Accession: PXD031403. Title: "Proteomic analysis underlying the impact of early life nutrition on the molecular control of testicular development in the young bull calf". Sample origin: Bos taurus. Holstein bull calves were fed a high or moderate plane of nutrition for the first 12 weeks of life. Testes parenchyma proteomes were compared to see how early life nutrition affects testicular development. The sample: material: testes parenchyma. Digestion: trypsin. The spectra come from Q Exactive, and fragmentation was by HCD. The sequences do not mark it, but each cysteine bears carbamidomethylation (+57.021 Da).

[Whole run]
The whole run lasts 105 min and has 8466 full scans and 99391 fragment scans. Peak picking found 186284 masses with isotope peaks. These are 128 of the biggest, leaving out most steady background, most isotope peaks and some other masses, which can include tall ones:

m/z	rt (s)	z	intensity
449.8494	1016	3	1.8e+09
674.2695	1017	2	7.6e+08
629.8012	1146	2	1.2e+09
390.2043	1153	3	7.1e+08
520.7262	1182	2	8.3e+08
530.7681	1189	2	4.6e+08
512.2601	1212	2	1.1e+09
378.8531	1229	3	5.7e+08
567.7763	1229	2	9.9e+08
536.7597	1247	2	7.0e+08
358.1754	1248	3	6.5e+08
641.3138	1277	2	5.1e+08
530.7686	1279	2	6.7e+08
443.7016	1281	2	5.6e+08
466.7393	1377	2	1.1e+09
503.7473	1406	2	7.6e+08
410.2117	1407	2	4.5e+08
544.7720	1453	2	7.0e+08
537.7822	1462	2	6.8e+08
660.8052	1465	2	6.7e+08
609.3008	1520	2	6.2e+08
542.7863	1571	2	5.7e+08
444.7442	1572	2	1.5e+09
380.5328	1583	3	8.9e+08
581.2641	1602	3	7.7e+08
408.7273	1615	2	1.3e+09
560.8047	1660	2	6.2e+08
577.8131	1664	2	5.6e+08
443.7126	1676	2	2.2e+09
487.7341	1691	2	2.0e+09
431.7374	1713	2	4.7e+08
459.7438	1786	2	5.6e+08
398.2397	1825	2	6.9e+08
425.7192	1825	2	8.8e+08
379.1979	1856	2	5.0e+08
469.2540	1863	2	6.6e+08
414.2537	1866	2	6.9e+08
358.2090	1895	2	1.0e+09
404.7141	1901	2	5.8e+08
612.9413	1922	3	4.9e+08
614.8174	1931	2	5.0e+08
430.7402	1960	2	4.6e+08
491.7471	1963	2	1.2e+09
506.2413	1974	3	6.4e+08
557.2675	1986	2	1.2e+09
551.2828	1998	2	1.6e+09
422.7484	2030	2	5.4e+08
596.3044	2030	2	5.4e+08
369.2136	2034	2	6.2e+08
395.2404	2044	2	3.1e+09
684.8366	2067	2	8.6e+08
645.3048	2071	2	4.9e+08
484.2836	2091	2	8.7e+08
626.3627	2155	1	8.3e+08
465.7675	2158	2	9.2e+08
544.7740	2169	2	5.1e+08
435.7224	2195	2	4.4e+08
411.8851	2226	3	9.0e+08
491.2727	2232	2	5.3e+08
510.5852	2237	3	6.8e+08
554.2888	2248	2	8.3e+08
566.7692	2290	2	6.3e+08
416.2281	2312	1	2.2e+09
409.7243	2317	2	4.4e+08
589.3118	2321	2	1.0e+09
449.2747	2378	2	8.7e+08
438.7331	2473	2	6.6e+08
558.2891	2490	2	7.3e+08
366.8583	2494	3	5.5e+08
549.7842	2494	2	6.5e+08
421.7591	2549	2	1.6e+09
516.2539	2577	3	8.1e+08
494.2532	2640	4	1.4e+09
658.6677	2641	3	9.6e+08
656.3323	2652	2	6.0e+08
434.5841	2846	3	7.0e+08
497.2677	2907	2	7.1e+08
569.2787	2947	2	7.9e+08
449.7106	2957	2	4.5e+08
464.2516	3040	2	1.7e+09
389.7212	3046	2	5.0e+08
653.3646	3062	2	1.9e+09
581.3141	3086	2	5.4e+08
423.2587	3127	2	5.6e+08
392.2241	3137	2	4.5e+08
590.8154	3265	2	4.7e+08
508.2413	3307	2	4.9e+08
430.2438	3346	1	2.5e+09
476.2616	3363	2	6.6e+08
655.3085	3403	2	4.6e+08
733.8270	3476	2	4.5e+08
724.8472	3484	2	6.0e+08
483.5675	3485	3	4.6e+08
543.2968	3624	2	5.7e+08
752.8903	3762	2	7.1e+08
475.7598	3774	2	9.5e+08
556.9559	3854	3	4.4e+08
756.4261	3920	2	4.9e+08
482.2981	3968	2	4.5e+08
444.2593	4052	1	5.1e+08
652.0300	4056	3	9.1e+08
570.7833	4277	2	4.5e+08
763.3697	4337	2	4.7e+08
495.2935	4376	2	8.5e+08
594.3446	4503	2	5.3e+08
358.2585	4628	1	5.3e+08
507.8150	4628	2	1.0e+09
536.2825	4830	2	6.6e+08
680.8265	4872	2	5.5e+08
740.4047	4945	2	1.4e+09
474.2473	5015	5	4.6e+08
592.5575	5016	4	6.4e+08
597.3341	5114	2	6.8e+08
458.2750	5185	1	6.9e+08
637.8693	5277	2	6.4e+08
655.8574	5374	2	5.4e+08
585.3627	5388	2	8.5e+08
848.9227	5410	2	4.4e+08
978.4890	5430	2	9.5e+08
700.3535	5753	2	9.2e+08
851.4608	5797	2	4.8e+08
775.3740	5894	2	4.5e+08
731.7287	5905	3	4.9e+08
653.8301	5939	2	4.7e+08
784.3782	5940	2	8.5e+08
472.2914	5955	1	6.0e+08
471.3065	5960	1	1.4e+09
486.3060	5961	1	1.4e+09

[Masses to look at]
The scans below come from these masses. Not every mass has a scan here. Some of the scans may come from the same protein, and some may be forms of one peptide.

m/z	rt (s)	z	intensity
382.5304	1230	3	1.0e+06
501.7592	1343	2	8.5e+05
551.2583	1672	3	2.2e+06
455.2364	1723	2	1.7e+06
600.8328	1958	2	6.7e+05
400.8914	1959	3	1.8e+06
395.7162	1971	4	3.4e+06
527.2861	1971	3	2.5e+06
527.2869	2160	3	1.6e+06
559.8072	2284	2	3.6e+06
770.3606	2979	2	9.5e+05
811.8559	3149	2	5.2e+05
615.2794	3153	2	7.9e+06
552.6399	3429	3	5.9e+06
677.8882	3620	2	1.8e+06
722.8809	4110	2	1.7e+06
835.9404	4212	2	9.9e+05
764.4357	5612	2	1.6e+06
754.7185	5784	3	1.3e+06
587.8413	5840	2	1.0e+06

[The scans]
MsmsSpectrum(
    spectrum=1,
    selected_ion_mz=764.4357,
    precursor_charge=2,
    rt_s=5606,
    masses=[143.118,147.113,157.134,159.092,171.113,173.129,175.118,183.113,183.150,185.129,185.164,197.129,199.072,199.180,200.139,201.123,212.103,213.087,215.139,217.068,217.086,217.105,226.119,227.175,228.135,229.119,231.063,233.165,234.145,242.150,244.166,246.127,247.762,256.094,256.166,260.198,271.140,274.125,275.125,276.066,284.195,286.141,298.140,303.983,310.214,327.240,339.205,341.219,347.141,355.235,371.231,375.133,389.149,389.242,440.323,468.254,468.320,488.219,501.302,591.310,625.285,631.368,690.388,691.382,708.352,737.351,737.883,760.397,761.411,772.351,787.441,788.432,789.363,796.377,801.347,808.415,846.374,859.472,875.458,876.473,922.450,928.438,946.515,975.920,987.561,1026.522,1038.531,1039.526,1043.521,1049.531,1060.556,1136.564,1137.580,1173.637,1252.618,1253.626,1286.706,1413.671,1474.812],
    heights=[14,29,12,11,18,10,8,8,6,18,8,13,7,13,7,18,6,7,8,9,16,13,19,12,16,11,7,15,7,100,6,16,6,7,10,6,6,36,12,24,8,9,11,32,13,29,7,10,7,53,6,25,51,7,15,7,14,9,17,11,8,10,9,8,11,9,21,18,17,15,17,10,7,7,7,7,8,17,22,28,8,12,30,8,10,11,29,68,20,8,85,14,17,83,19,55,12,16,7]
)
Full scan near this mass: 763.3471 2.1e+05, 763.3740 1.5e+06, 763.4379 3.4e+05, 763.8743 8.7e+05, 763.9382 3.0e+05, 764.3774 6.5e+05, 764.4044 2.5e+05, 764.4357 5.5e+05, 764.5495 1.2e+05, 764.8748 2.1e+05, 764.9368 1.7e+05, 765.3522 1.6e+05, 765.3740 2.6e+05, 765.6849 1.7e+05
Ions assigned:
y1 +K: 147.113
y2 +L: 260.198
y3 +E: 389.242
y5 +LE: 631.368
y7 +VE: 859.472
y8 +S: 946.515
y9 +N: 1060.556
y10 +L: 1173.637
b3 +GAL: 242.150
b4 +L: 355.235
b5 +L: 468.320
y3-H2O: 371.231
y9-NH3: 1043.521
a4: 327.240
a5: 440.323
int(LLN): 341.219
Putative peptide: GALLLNSVELEELK
Chance of being right: 0.99
Not ruled out: -

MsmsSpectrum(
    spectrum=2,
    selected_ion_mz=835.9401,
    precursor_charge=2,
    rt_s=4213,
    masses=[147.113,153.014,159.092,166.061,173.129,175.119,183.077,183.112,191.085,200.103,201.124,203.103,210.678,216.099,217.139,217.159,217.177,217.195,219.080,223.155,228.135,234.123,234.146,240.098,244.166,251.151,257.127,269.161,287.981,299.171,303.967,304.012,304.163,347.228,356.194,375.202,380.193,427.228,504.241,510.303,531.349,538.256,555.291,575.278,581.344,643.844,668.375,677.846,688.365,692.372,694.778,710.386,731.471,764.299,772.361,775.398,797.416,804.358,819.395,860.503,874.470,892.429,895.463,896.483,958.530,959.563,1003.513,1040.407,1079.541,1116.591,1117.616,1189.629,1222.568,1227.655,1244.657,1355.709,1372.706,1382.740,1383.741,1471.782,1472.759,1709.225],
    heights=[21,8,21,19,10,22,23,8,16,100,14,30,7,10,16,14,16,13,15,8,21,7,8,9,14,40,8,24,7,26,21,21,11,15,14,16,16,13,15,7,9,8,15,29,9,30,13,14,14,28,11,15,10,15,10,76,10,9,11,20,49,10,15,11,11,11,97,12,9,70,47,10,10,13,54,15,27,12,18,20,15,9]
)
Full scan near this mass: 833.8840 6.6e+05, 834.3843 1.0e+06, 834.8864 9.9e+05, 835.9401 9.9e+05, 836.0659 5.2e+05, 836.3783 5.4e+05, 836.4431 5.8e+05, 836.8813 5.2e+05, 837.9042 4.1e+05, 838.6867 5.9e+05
Ions assigned:
y1 +R: 175.119
y2 +E: 304.163
y3 +A: 375.202
y4 +E: 504.241
y5 +A: 575.278
y6 +L: 688.365
y7 +S: 775.398
y8 +V: 874.470
y9 +E: 1003.513
y10 +L: 1116.591
y11 +Q: 1244.657
y12 +Q: 1372.706
y13 +V: 1471.782
b2 +AQ: 200.103
b3 +V: 299.171
b4 +Q: 427.228
b5 +Q: 555.291
b6 +L: 668.375
b7 +E: 797.416
b8 +V: 896.483
y12-H2O++: 677.846
b2-NH3: 183.077
b5-NH3: 538.256
int(SL-CO): 173.129
int(SL-H2O): 183.112
int(SL): 201.124
int(QV): 228.135
int(QQ): 257.127
int(QVQ): 356.194
Putative peptide: AQVQQLEVSLAEAER
Chance of being right: 0.99
Not ruled out: -

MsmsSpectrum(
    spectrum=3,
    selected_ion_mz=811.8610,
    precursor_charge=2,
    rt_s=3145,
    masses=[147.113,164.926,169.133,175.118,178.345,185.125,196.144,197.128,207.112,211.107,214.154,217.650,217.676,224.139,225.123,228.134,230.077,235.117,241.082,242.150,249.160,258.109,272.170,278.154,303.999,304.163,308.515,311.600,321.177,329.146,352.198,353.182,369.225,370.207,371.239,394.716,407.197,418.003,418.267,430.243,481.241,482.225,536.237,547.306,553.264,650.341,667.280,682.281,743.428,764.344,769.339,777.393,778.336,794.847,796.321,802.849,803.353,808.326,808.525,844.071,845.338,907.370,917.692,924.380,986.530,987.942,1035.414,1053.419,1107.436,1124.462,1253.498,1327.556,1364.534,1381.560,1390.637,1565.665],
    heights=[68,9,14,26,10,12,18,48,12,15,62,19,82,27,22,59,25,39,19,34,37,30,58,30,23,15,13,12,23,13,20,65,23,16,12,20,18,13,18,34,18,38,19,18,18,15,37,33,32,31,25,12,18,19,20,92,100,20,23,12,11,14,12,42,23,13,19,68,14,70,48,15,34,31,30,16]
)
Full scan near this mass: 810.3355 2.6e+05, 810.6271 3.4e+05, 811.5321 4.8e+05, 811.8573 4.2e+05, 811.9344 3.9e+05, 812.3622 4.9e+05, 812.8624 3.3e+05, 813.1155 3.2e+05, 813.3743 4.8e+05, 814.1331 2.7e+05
Ions assigned:
y1 +K: 147.113
y2 +M: 278.154
y3 +E: 407.197
y4 +E: 536.237
y5 +M: 667.280
y6 +E: 796.321
y7 +Q: 924.380
y8 +E: 1053.419
y9 +A: 1124.462
y10 +E: 1253.498
y11 +Q: 1381.560
b2 +QL: 242.150
b3 +Q: 370.207
y8-H2O: 1035.414
y9-NH3: 1107.436
y11-NH3: 1364.534
y11-H2O++: 682.281
b2-H2O: 224.139
b2-NH3: 225.123
b3-H2O: 352.198
b3-NH3: 353.182
b4-H2O: 481.241
b4-NH3: 482.225
b5-NH3: 553.264
b11-H2O: 1327.556
a2: 214.154
parent-H2O++: 802.849
parent-NH3++: 803.353
int(QE): 258.109
int(QEA): 329.146
Putative peptide: QLQEAEQEMEEMK
Chance of being right: 0.90
Not ruled out: -

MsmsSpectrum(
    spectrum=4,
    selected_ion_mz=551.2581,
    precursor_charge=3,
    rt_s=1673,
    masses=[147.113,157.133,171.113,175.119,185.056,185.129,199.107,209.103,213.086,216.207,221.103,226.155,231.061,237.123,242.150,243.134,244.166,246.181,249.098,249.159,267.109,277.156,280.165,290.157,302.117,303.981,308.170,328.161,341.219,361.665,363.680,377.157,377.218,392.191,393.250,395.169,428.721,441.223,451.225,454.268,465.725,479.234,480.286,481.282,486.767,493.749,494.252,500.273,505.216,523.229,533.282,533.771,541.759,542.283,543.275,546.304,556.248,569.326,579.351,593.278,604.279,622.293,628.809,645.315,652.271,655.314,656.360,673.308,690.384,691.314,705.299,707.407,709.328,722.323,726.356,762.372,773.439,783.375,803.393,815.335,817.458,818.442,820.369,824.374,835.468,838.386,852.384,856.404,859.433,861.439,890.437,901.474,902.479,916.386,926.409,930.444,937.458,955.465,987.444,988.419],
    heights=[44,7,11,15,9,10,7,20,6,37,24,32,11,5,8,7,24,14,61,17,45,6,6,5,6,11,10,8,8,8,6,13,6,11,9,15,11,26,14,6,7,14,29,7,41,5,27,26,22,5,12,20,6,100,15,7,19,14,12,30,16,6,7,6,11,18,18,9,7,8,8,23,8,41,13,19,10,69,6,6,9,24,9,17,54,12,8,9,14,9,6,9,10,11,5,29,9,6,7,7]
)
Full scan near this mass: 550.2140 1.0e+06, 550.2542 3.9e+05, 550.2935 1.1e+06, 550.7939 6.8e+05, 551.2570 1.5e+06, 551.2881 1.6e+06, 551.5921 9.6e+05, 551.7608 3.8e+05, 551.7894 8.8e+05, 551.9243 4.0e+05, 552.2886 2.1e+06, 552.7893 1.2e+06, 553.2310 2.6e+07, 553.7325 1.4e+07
Ions assigned:
y1 +R: 175.119
y3 +HE: 441.223
y4 +D: 556.248
y5 +V: 655.314
y5++: 328.161
y6 +A: 726.356
y6++: 363.680
y7 +G: 783.375
y7++: 392.191
y8 +F: 930.444
y8++: 465.725
b2 +HA: 209.103
b3 +V: 308.170
b5 +GN: 479.234
b6 +N: 593.278
b7 +E: 722.323
b7++: 361.665
b9 +FG: 926.409
y6-NH3: 709.328
b3-H2O: 290.157
b7-NH3: 705.299
Putative peptide: HAVGNNEFGAVDHER
Chance of being right: 0.99
Not ruled out: -
Likely co-fragmented peptide: EHQQVSFVK/2 at m/z 551.29, with y1 147.113, y2 246.181, b2 267.109, y3 393.250, b3 395.169, b4 523.229, y5 579.351, b5 622.293, y6 707.407, y7 835.468, b8 955.465

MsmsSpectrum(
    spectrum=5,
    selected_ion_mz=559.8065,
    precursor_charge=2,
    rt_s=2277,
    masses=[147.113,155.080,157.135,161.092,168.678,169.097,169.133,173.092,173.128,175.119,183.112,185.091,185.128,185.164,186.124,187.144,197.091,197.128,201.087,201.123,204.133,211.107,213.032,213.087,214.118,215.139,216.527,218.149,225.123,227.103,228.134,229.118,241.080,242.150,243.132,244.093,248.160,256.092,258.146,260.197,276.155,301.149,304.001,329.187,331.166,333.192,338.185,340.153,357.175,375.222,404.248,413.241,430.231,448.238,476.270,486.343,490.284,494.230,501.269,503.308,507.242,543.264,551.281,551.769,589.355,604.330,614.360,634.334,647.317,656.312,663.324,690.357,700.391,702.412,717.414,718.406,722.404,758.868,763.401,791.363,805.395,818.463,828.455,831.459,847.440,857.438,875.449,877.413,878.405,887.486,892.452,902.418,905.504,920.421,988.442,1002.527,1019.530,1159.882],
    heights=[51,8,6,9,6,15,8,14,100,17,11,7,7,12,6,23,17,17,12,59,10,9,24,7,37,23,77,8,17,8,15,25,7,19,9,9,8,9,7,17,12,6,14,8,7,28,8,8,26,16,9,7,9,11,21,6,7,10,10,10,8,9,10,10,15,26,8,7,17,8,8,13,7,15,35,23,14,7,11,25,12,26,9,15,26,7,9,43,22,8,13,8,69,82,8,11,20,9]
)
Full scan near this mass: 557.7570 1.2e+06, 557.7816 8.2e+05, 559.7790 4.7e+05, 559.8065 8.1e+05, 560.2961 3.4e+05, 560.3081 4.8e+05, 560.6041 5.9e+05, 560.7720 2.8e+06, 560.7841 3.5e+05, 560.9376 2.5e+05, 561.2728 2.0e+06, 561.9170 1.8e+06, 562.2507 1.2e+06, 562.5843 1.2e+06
Ions assigned:
y1 +K: 147.113
y2 +T: 248.160
y4 +EL: 490.284
y5 +N: 604.330
y6 +I: 717.414
y7 +T: 818.463
y8 +S: 905.504
y9 +N: 1019.530
b2 +VN: 214.118
b3 +S: 301.149
y6-NH3: 700.391
y8-H2O: 887.486
y9-H2O++: 501.269
b2-NH3: 197.091
a2: 186.124
int(INE): 357.175
Putative peptide: VNSTINELTK
Chance of being right: 0.99
Not ruled out: -
Likely co-fragmented peptide: GSEEELTDIK/2 at m/z 560.77, with y2 260.197, y3 375.222, y4 476.270, y5 589.355, y7 847.440

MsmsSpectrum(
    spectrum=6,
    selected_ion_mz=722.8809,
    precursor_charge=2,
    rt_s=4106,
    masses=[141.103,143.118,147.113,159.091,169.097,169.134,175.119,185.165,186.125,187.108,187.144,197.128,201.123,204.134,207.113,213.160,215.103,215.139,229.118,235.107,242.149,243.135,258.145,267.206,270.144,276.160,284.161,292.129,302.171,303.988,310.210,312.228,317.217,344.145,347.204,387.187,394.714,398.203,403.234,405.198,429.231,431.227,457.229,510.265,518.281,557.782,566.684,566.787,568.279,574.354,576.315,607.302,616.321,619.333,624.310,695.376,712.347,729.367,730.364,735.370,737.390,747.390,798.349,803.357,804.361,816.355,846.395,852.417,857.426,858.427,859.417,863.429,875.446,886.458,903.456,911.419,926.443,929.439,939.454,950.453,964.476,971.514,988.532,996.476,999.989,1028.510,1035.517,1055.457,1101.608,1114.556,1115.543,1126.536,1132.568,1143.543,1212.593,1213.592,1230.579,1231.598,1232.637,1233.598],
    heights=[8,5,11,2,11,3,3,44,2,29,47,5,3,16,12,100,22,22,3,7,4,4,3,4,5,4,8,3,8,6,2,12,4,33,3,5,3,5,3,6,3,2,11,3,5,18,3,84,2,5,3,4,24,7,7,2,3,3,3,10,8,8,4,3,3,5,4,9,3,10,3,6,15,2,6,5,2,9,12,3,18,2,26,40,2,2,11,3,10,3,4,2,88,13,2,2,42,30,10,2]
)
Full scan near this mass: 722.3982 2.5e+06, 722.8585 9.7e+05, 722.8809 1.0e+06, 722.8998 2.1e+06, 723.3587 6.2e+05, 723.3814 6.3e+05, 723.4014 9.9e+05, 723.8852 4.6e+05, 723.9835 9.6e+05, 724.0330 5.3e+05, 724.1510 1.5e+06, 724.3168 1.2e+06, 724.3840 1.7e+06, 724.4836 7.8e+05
Ions assigned:
y1 +K: 147.113
y3 +EE: 405.198
y4 +I: 518.281
y5 +T: 619.333
y6 +Q: 747.390
y7 +Q: 875.446
y8 +L: 988.532
y9 +I: 1101.608
b2 +DV: 215.103
b3 +E: 344.145
b4 +I: 457.229
y2-H2O: 258.145
y3-H2O: 387.187
y6-NH3: 730.364
y7-H2O: 857.426
y7-NH3: 858.427
y8-NH3: 971.514
a2: 187.108
a4: 429.231
Putative peptide: DVEILQQTIEEK
Chance of being right: 0.99
Not ruled out: -
Likely co-fragmented peptide: TLSFGSDLNYATR/2 at m/z 722.86, with y1 175.119, b2 215.139, b3 302.171, y3 347.204, y4 510.265, y5 624.310, y6 737.390, y7 852.417, y8 939.454, y9 996.476, y10 1143.543, y11 1230.579

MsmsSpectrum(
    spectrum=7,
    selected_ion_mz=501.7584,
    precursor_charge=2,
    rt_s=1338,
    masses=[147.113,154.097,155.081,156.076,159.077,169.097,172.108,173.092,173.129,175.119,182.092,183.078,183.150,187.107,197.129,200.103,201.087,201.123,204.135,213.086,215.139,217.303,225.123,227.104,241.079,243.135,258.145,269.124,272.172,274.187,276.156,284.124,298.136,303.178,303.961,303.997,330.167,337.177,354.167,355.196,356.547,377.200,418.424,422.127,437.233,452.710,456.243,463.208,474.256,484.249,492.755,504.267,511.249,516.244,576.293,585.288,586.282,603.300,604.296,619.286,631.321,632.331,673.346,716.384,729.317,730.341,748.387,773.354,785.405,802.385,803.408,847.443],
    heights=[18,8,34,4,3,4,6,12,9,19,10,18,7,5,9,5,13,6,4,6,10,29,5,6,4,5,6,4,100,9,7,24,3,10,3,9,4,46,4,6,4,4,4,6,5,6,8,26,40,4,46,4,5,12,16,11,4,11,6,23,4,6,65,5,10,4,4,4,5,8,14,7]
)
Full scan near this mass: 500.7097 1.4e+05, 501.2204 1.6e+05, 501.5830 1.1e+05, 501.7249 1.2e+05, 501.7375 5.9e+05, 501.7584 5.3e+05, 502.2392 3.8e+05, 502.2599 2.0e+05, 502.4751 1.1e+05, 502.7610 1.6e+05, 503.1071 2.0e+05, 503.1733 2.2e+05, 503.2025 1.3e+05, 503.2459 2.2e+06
Ions assigned:
y1 +K: 147.113
y2 +E: 276.156
y3 +T: 377.200
y4 +P: 474.256
y5 +E: 603.300
y6 +L: 716.384
y7 +S: 803.408
b2 +QA: 200.103
y2-H2O: 258.145
y4-H2O: 456.243
y5-H2O: 585.288
y5-NH3: 586.282
y7-H2O: 785.405
b2-H2O: 182.092
b2-NH3: 183.078
b3-H2O: 269.124
b5-H2O: 511.249
a2: 172.108
parent-H2O++: 492.755
int(SLE): 330.167
Putative peptide: QASLEPTEK
Chance of being right: 0.99
Not ruled out: -
Likely co-fragmented peptide: EAEPLCQR/2 at m/z 501.74, with y1 175.119, b2 201.087, y2 303.178, y3 463.208, y4 576.293, y5 673.346, y6 802.385

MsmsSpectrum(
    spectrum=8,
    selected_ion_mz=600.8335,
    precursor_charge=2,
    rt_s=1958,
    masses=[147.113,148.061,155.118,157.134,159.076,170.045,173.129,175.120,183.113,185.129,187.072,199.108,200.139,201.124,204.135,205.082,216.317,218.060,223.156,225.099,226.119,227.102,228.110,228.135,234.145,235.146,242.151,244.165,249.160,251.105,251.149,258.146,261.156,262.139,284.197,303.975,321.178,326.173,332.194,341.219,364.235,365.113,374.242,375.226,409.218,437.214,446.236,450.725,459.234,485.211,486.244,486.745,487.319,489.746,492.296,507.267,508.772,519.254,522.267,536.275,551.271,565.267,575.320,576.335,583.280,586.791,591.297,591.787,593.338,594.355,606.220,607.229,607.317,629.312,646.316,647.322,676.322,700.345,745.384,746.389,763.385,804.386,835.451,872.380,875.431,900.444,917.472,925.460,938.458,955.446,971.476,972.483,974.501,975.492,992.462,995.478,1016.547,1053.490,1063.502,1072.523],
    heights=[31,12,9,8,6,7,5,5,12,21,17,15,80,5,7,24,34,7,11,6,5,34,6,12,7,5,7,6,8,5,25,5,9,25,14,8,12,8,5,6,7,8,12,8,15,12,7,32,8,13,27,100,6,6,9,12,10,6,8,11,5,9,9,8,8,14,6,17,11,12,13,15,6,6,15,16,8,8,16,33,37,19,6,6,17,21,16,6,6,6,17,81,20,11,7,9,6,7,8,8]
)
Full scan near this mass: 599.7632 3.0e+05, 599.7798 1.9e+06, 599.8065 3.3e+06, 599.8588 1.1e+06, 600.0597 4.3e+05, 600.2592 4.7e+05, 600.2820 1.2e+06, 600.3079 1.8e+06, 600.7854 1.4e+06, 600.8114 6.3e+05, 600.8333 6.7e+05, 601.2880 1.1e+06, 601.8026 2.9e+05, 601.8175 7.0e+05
Ions assigned:
y1 +K: 147.113
y2 +D: 262.139
y5 +EER: 676.322
y6 +Q: 804.386
y7 +L: 917.472
y7++: 459.234
y8 +V: 1016.547
y8++: 508.772
b2 +LA: 185.129
b3 +V: 284.197
y7-NH3: 900.444
y7-NH3++: 450.725
a2: 157.134
Putative peptide: LAVLQEERDK
Chance of being right: 0.99
Not ruled out: -
Likely co-fragmented peptide: NIPEVAENGAGK/2 at m/z 599.81, with y2 204.135, b2 228.135, y4 332.194, y5 446.236, y7 646.316, y8 745.384, y10 971.476, b10 995.478

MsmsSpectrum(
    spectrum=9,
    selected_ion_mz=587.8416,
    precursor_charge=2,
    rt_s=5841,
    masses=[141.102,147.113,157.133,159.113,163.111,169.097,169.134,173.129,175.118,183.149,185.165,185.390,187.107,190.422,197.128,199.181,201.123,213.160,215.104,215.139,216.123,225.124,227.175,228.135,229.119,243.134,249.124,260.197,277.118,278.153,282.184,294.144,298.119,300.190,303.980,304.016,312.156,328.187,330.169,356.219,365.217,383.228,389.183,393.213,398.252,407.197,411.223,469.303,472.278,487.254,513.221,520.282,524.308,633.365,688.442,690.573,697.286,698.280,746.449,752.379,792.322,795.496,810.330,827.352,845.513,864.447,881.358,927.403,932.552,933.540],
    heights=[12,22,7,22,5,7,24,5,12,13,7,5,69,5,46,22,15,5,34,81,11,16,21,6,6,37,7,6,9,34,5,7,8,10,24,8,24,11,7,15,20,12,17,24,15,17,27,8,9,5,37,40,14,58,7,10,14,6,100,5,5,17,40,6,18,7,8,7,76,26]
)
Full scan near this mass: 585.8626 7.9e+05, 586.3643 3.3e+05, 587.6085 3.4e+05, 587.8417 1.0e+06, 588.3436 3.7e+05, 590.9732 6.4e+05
Ions assigned:
y1 +K: 147.113
y2 +M: 278.153
y3 +E: 407.197
y4 +L: 520.282
y5 +L: 633.365
y6 +L: 746.449
y7 +V: 845.513
y8 +S: 932.552
b2 +EL: 243.134
b3 +S: 330.169
y3-H2O: 389.183
y6-NH3++: 365.217
b2-H2O: 225.124
b3-H2O: 312.156
b4-H2O: 411.223
b5-H2O: 524.308
a2: 215.139
int(SV-CO): 159.113
int(SV-H2O): 169.097
int(LS-CO): 173.129
int(VL-CO): 185.165
int(SV): 187.107
int(LL-CO): 199.181
int(LS): 201.123
int(VL): 213.160
int(LL): 227.175
int(LSV-H2O): 282.184
int(LSV): 300.190
int(LLE): 356.219
int(LLLE): 469.303
Putative peptide: ELSVLLLEMK
Chance of being right: 0.99
Not ruled out: -

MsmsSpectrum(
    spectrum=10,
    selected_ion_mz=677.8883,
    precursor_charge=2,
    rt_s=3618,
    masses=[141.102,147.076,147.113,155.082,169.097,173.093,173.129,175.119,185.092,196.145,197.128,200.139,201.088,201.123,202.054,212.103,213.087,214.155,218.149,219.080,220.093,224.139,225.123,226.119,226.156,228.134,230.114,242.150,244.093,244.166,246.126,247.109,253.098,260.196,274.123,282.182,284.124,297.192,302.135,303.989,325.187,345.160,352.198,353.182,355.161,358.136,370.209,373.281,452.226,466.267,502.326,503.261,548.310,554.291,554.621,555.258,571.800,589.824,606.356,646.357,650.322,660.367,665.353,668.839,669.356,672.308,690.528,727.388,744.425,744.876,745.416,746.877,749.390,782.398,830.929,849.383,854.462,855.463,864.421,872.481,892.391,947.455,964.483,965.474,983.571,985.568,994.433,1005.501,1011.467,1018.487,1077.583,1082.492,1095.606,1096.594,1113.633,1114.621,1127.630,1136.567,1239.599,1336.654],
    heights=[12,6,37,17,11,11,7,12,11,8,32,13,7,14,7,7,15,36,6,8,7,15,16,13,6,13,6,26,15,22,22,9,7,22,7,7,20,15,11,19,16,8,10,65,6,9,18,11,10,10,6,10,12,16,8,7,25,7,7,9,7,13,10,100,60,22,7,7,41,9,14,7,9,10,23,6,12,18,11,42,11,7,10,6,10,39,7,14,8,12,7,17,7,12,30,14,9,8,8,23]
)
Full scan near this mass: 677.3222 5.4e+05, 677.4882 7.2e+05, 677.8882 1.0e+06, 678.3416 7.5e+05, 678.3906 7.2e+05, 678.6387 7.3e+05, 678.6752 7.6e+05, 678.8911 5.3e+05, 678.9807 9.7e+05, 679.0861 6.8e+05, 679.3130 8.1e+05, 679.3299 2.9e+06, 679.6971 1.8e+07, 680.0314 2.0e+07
Ions assigned:
y1 +K: 147.113
y2 +L: 260.196
y3 +L: 373.281
y4 +E: 502.326
y6 +NQ: 744.425
y7 +Q: 872.481
y8 +L: 985.568
y9 +Q: 1113.633
b2 +QL: 242.150
b3 +Q: 370.209
y7-NH3: 855.463
y9-H2O: 1095.606
y9-NH3: 1096.594
y9-H2O++: 548.310
b2-H2O: 224.139
b2-NH3: 225.123
b3-H2O: 352.198
b3-NH3: 353.182
b4-NH3: 466.267
b8-H2O: 964.483
b8-NH3: 965.474
a2: 214.155
Putative peptide: QLQLQNQELLK
Chance of being right: 0.99
Not ruled out: -
Likely co-fragmented peptide: CLAM[+15.9949]DVQAFER/2 at m/z 678.31, with y1 175.119, b2 274.123, b3 345.160, y5 650.322, y6 749.390, y7 864.421, y9 1082.492

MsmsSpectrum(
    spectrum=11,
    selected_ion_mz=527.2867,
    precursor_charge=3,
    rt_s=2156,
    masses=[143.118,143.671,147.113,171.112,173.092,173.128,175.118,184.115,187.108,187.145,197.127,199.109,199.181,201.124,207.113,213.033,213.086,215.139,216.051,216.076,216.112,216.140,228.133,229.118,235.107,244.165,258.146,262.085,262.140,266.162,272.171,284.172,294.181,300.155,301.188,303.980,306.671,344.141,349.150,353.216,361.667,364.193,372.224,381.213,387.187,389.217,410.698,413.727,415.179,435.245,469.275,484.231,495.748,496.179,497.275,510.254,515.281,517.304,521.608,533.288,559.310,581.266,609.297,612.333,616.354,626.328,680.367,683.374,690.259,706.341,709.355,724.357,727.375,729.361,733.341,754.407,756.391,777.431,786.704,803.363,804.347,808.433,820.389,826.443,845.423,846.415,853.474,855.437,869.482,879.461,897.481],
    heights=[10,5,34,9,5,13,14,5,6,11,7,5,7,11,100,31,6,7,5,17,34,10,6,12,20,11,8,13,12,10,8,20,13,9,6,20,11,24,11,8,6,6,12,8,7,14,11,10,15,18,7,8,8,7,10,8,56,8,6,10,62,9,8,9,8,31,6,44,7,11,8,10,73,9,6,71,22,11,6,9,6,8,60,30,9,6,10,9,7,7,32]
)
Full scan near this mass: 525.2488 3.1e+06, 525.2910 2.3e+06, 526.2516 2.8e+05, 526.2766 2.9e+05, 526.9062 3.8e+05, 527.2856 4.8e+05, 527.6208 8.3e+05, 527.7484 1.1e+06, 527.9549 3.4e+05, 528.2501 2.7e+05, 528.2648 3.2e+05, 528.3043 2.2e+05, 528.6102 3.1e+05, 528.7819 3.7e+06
Ions assigned:
y1 +K: 147.113
y2 +H: 284.172
y5 +NDI: 626.328
y6 +T: 727.375
y6++: 364.193
y7 +V: 826.443
y7++: 413.727
y8 +A: 897.481
y10++ +PA: 533.288
b5: 515.281
b5++: 258.146
b6 +P: 612.333
b6++: 306.671
b7 +A: 683.374
b8 +A: 754.407
b9 +V: 853.474
y2-H2O: 266.162
y5-NH3: 609.297
y6-H2O: 709.355
y7-H2O: 808.433
y8-H2O: 879.461
b5-H2O: 497.275
parent-NH3+++: 521.608
int(LTGD): 387.187
Putative peptide: KLTGDPAAVTNDIHK
Chance of being right: 0.99
Not ruled out: -

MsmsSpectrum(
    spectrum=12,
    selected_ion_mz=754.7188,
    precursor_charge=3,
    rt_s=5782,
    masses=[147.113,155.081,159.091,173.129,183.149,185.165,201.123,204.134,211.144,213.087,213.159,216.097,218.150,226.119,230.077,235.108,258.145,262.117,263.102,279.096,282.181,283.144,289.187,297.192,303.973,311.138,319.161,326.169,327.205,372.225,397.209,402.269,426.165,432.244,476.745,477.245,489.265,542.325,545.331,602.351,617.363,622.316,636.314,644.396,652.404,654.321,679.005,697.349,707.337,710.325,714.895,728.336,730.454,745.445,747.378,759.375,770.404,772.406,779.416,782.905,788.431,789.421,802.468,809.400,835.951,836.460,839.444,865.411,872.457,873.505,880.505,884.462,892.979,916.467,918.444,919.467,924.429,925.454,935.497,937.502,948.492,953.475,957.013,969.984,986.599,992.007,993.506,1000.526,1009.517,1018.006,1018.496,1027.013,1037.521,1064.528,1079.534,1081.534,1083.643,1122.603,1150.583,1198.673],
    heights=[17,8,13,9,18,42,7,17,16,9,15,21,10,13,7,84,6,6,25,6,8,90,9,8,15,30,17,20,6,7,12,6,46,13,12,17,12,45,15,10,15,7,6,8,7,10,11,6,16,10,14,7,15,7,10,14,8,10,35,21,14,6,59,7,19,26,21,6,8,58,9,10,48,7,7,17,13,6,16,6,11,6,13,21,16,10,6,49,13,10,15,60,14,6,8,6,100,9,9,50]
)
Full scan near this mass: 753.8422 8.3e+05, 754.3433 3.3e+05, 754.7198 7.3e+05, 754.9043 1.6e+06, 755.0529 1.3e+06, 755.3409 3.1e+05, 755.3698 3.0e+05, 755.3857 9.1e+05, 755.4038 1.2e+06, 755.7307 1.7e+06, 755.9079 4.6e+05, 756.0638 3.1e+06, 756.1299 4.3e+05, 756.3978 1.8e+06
Ions assigned:
y1 +K: 147.113
y2 +A: 218.150
y3 +A: 289.187
y4 +I: 402.269
y6 +SQ: 617.363
y7 +L: 730.454
y13++: 714.895
y14++ +E: 779.416
y15++ +L: 835.951
y16++ +N: 892.979
y17++ +Q: 957.013
y18++ +S: 1000.526
b2 +DF: 263.102
y2-NH3: 201.123
y14-H2O++: 770.404
y16-NH3++: 884.462
y17-NH3++: 948.492
y18-NH3++: 992.007
a2: 235.108
y15++ iso1: 836.460
Putative peptide: DFSQNLENERDALLSQIAAK
Chance of being right: 0.99
Not ruled out: -
Likely co-fragmented peptide: FYDPLAGTVLIDGK/2 at m/z 754.90, with y2 204.134, b2 311.138, y3 319.161, b3 426.165, y4 432.244, y5 545.331, y6 644.396, b6 707.337, y7 745.445, y8 802.468, b8 865.411, y9 873.505, y11 1083.643, y12 1198.673

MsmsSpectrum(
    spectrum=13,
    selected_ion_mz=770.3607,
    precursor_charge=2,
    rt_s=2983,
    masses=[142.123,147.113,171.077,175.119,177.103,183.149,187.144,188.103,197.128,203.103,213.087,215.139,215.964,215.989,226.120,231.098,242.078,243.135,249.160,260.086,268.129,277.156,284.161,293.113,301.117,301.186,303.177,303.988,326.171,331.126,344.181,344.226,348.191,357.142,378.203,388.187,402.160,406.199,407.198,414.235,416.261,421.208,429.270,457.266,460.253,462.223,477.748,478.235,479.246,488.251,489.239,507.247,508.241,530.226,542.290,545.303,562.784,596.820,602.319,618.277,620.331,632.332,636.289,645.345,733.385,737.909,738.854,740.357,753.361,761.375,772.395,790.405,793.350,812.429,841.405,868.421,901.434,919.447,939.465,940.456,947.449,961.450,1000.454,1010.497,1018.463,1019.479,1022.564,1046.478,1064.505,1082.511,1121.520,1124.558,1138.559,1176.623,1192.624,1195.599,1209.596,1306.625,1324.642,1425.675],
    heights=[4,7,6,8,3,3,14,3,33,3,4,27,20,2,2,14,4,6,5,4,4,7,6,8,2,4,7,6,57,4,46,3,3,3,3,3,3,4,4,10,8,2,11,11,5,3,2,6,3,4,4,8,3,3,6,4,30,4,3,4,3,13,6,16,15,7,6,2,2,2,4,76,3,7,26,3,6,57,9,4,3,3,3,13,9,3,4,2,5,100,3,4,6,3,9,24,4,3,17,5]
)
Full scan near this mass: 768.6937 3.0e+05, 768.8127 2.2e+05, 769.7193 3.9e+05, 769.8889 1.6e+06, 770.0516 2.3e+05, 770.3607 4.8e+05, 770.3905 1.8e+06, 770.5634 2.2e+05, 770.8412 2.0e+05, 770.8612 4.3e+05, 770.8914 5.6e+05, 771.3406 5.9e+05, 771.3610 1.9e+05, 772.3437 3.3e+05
Ions assigned:
y1 +K: 147.113
y3 +ME: 407.198
y4 +A: 478.235
y6 +YV: 740.357
y7 +Q: 868.421
y8 +A: 939.465
y9 +A: 1010.497
y10 +Q: 1138.559
y11 +A: 1209.596
b3 +GSD: 260.086
b4 +A: 331.126
b5 +A: 402.160
b6 +Q: 530.226
y10-NH3: 1121.520
b3-H2O: 242.078
Putative peptide: GSDAAQAAQYVAMEK
Chance of being right: 0.90
Not ruled out: -
Likely co-fragmented peptide: ITEIYEGTSEIQR/2 at m/z 769.89, with y1 175.119, b2 215.139, y2 303.177, b3 344.181, y3 416.261, b4 457.266, y4 545.303, b5 620.331, y6 733.385, y7 790.405, y8 919.447, y9 1082.511, y10 1195.599, y11 1324.642

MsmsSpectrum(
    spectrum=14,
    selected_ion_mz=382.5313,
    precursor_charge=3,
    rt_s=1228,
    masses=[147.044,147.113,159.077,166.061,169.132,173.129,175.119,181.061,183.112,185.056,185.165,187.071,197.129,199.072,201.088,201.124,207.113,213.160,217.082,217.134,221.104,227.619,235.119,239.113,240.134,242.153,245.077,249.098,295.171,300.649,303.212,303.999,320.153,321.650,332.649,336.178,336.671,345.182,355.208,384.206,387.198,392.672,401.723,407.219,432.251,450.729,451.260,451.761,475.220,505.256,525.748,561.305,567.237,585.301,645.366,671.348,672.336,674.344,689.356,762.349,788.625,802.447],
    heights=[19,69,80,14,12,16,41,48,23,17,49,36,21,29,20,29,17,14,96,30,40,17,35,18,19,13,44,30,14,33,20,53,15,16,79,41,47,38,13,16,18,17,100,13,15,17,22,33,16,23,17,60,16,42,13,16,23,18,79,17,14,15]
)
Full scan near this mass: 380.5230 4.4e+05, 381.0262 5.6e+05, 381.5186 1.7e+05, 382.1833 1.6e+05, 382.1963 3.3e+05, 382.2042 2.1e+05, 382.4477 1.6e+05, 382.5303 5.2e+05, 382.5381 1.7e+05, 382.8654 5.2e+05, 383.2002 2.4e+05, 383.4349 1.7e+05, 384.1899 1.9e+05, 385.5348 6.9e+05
Ions assigned:
y1 +K: 147.113
y2 +R: 303.212
y3 +E: 432.251
y4 +E: 561.305
y5 +Q: 689.356
y5++: 345.182
y6 +L: 802.447
y6++: 401.723
y7++ +V: 451.260
b2 +DE: 245.077
y5-H2O: 671.348
y5-NH3: 672.336
y5-H2O++: 336.178
y5-NH3++: 336.671
a2: 217.082
Putative peptide: DEVLQEERK
Chance of being right: 0.99
Not ruled out: -

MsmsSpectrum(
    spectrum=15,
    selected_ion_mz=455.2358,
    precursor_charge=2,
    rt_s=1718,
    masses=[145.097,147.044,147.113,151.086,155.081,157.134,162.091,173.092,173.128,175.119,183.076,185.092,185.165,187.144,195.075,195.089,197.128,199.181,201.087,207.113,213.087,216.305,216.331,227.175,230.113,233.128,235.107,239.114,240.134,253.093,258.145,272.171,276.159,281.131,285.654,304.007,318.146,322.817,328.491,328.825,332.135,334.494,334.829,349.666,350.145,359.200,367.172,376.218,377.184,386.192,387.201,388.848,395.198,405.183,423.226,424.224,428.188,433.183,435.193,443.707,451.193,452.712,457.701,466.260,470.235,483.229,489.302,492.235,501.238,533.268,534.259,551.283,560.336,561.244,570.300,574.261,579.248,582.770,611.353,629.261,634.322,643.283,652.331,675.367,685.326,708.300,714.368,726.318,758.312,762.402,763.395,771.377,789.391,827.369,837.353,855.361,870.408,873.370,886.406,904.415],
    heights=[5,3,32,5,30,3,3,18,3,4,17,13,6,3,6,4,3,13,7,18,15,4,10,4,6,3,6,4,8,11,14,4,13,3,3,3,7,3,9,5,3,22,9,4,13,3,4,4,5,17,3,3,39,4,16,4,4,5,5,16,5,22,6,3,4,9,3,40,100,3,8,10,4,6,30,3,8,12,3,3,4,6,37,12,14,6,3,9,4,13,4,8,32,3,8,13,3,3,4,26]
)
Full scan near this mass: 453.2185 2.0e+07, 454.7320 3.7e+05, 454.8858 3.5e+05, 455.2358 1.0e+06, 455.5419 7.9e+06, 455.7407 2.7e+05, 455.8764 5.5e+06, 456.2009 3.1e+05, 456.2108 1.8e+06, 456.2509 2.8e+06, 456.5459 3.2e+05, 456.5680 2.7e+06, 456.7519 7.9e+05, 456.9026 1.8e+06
Ions assigned:
y1 +K: 147.113
y3 +QT: 376.218
y4 +I: 489.302
y5 +A: 560.336
y6 +D: 675.367
y7 +S: 762.402
b2 +FS: 235.107
b5 +DAI: 534.259
a2: 207.113
Putative peptide: FSDAIQTK
Chance of being right: 0.90
Not ruled out: -

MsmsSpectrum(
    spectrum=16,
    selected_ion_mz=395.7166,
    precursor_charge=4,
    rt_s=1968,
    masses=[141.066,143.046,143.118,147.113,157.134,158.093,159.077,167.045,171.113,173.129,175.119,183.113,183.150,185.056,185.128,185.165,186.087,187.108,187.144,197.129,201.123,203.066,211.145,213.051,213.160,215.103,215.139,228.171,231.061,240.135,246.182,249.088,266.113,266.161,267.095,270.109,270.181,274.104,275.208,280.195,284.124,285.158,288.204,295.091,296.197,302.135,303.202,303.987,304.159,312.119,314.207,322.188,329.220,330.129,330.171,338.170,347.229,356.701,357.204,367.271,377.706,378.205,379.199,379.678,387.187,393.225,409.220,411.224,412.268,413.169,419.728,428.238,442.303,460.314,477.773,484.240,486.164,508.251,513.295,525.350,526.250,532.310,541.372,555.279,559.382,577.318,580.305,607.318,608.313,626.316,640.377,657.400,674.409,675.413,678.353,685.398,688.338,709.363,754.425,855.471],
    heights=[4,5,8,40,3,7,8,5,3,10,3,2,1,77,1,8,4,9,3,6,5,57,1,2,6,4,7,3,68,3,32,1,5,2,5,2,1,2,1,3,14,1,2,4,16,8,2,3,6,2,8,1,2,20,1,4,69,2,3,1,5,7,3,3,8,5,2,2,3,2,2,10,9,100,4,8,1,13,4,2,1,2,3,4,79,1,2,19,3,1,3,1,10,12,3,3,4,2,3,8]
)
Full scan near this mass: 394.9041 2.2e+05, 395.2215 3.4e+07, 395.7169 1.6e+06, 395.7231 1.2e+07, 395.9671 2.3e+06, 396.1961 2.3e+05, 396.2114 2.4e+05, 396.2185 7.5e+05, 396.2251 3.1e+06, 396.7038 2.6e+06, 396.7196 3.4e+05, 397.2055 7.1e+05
Ions assigned:
y1 +K: 147.113
y2 +K: 275.208
y3 +H: 412.268
y4 +I: 525.350
y5 +D: 640.377
y6 +N: 754.425
y7 +T: 855.471
y7++: 428.238
y8++ +V: 477.773
y9++ +A: 513.295
b2 +LT: 215.139
b4 +GD: 387.187
b5 +P: 484.240
b6 +A: 555.279
b7 +A: 626.316
y7-NH3++: 419.728
b2-H2O: 197.129
b7-H2O: 608.313
a2: 187.144
Putative peptide: LTGDPAAVTNDIHKK
Chance of being right: 0.90
Not ruled out: -

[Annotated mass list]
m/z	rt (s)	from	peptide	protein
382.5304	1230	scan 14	DEVLQEERK	GOLGB1
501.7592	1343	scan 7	QASLEPTEK	GOLGB1
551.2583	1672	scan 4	HAVGNNEFGAVDHER	PDP1
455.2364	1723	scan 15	FSDAIQTK	GOLGB1
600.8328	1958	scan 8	LAVLQEERDK	GOLGB1
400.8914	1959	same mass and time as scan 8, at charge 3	LAVLQEERDK	GOLGB1
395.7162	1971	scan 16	LTGDPAAVTNDIHKK	DAG1
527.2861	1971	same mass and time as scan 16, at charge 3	LTGDPAAVTNDIHKK	DAG1
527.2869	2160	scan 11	KLTGDPAAVTNDIHK	DAG1
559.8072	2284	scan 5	VNSTINELTK	GOLGB1
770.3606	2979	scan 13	GSDAAQAAQYVAMEK	KIAA1217 (A0A3Q1N716)
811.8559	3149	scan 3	QLQEAEQEMEEMK	GOLGB1
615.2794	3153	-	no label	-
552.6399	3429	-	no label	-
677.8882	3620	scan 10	QLQLQNQELLK	KIAA1217 (A0A3Q1N716)
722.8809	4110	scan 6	DVEILQQTIEEK	GOLGB1
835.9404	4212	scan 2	AQVQQLEVSLAEAER	GOLGB1
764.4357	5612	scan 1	GALLLNSVELEELK	GOLGB1
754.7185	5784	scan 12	DFSQNLENERDALLSQIAAK	GOLGB1
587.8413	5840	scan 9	ELSVLLLEMK	GOLGB1

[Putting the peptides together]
- Scans 1, 2, 3, 5, 6, 7, 8, 9, 12, 14 and 15: 11 peptides of Golgin B1 (GOLGB1, A0AAA9T5L8). These scans cover residues 78-86, 451-464, 526-535, 733-747, 857-868, 1294-1303, 1510-1519, 1632-1644, 1739-1747, 1830-1849 and 2184-2191 of its 3232 residues.
- Scans 10 and 13: 2 peptides of KIAA1217 (KIAA1217, A0A3Q1N716). These scans cover residues 665-675 and 828-842 of its 1937 residues.
- Scans 11 and 16: 2 peptides of Dystroglycan 1 (DAG1, O18738). These scans cover residues 611-626 of its 895 residues.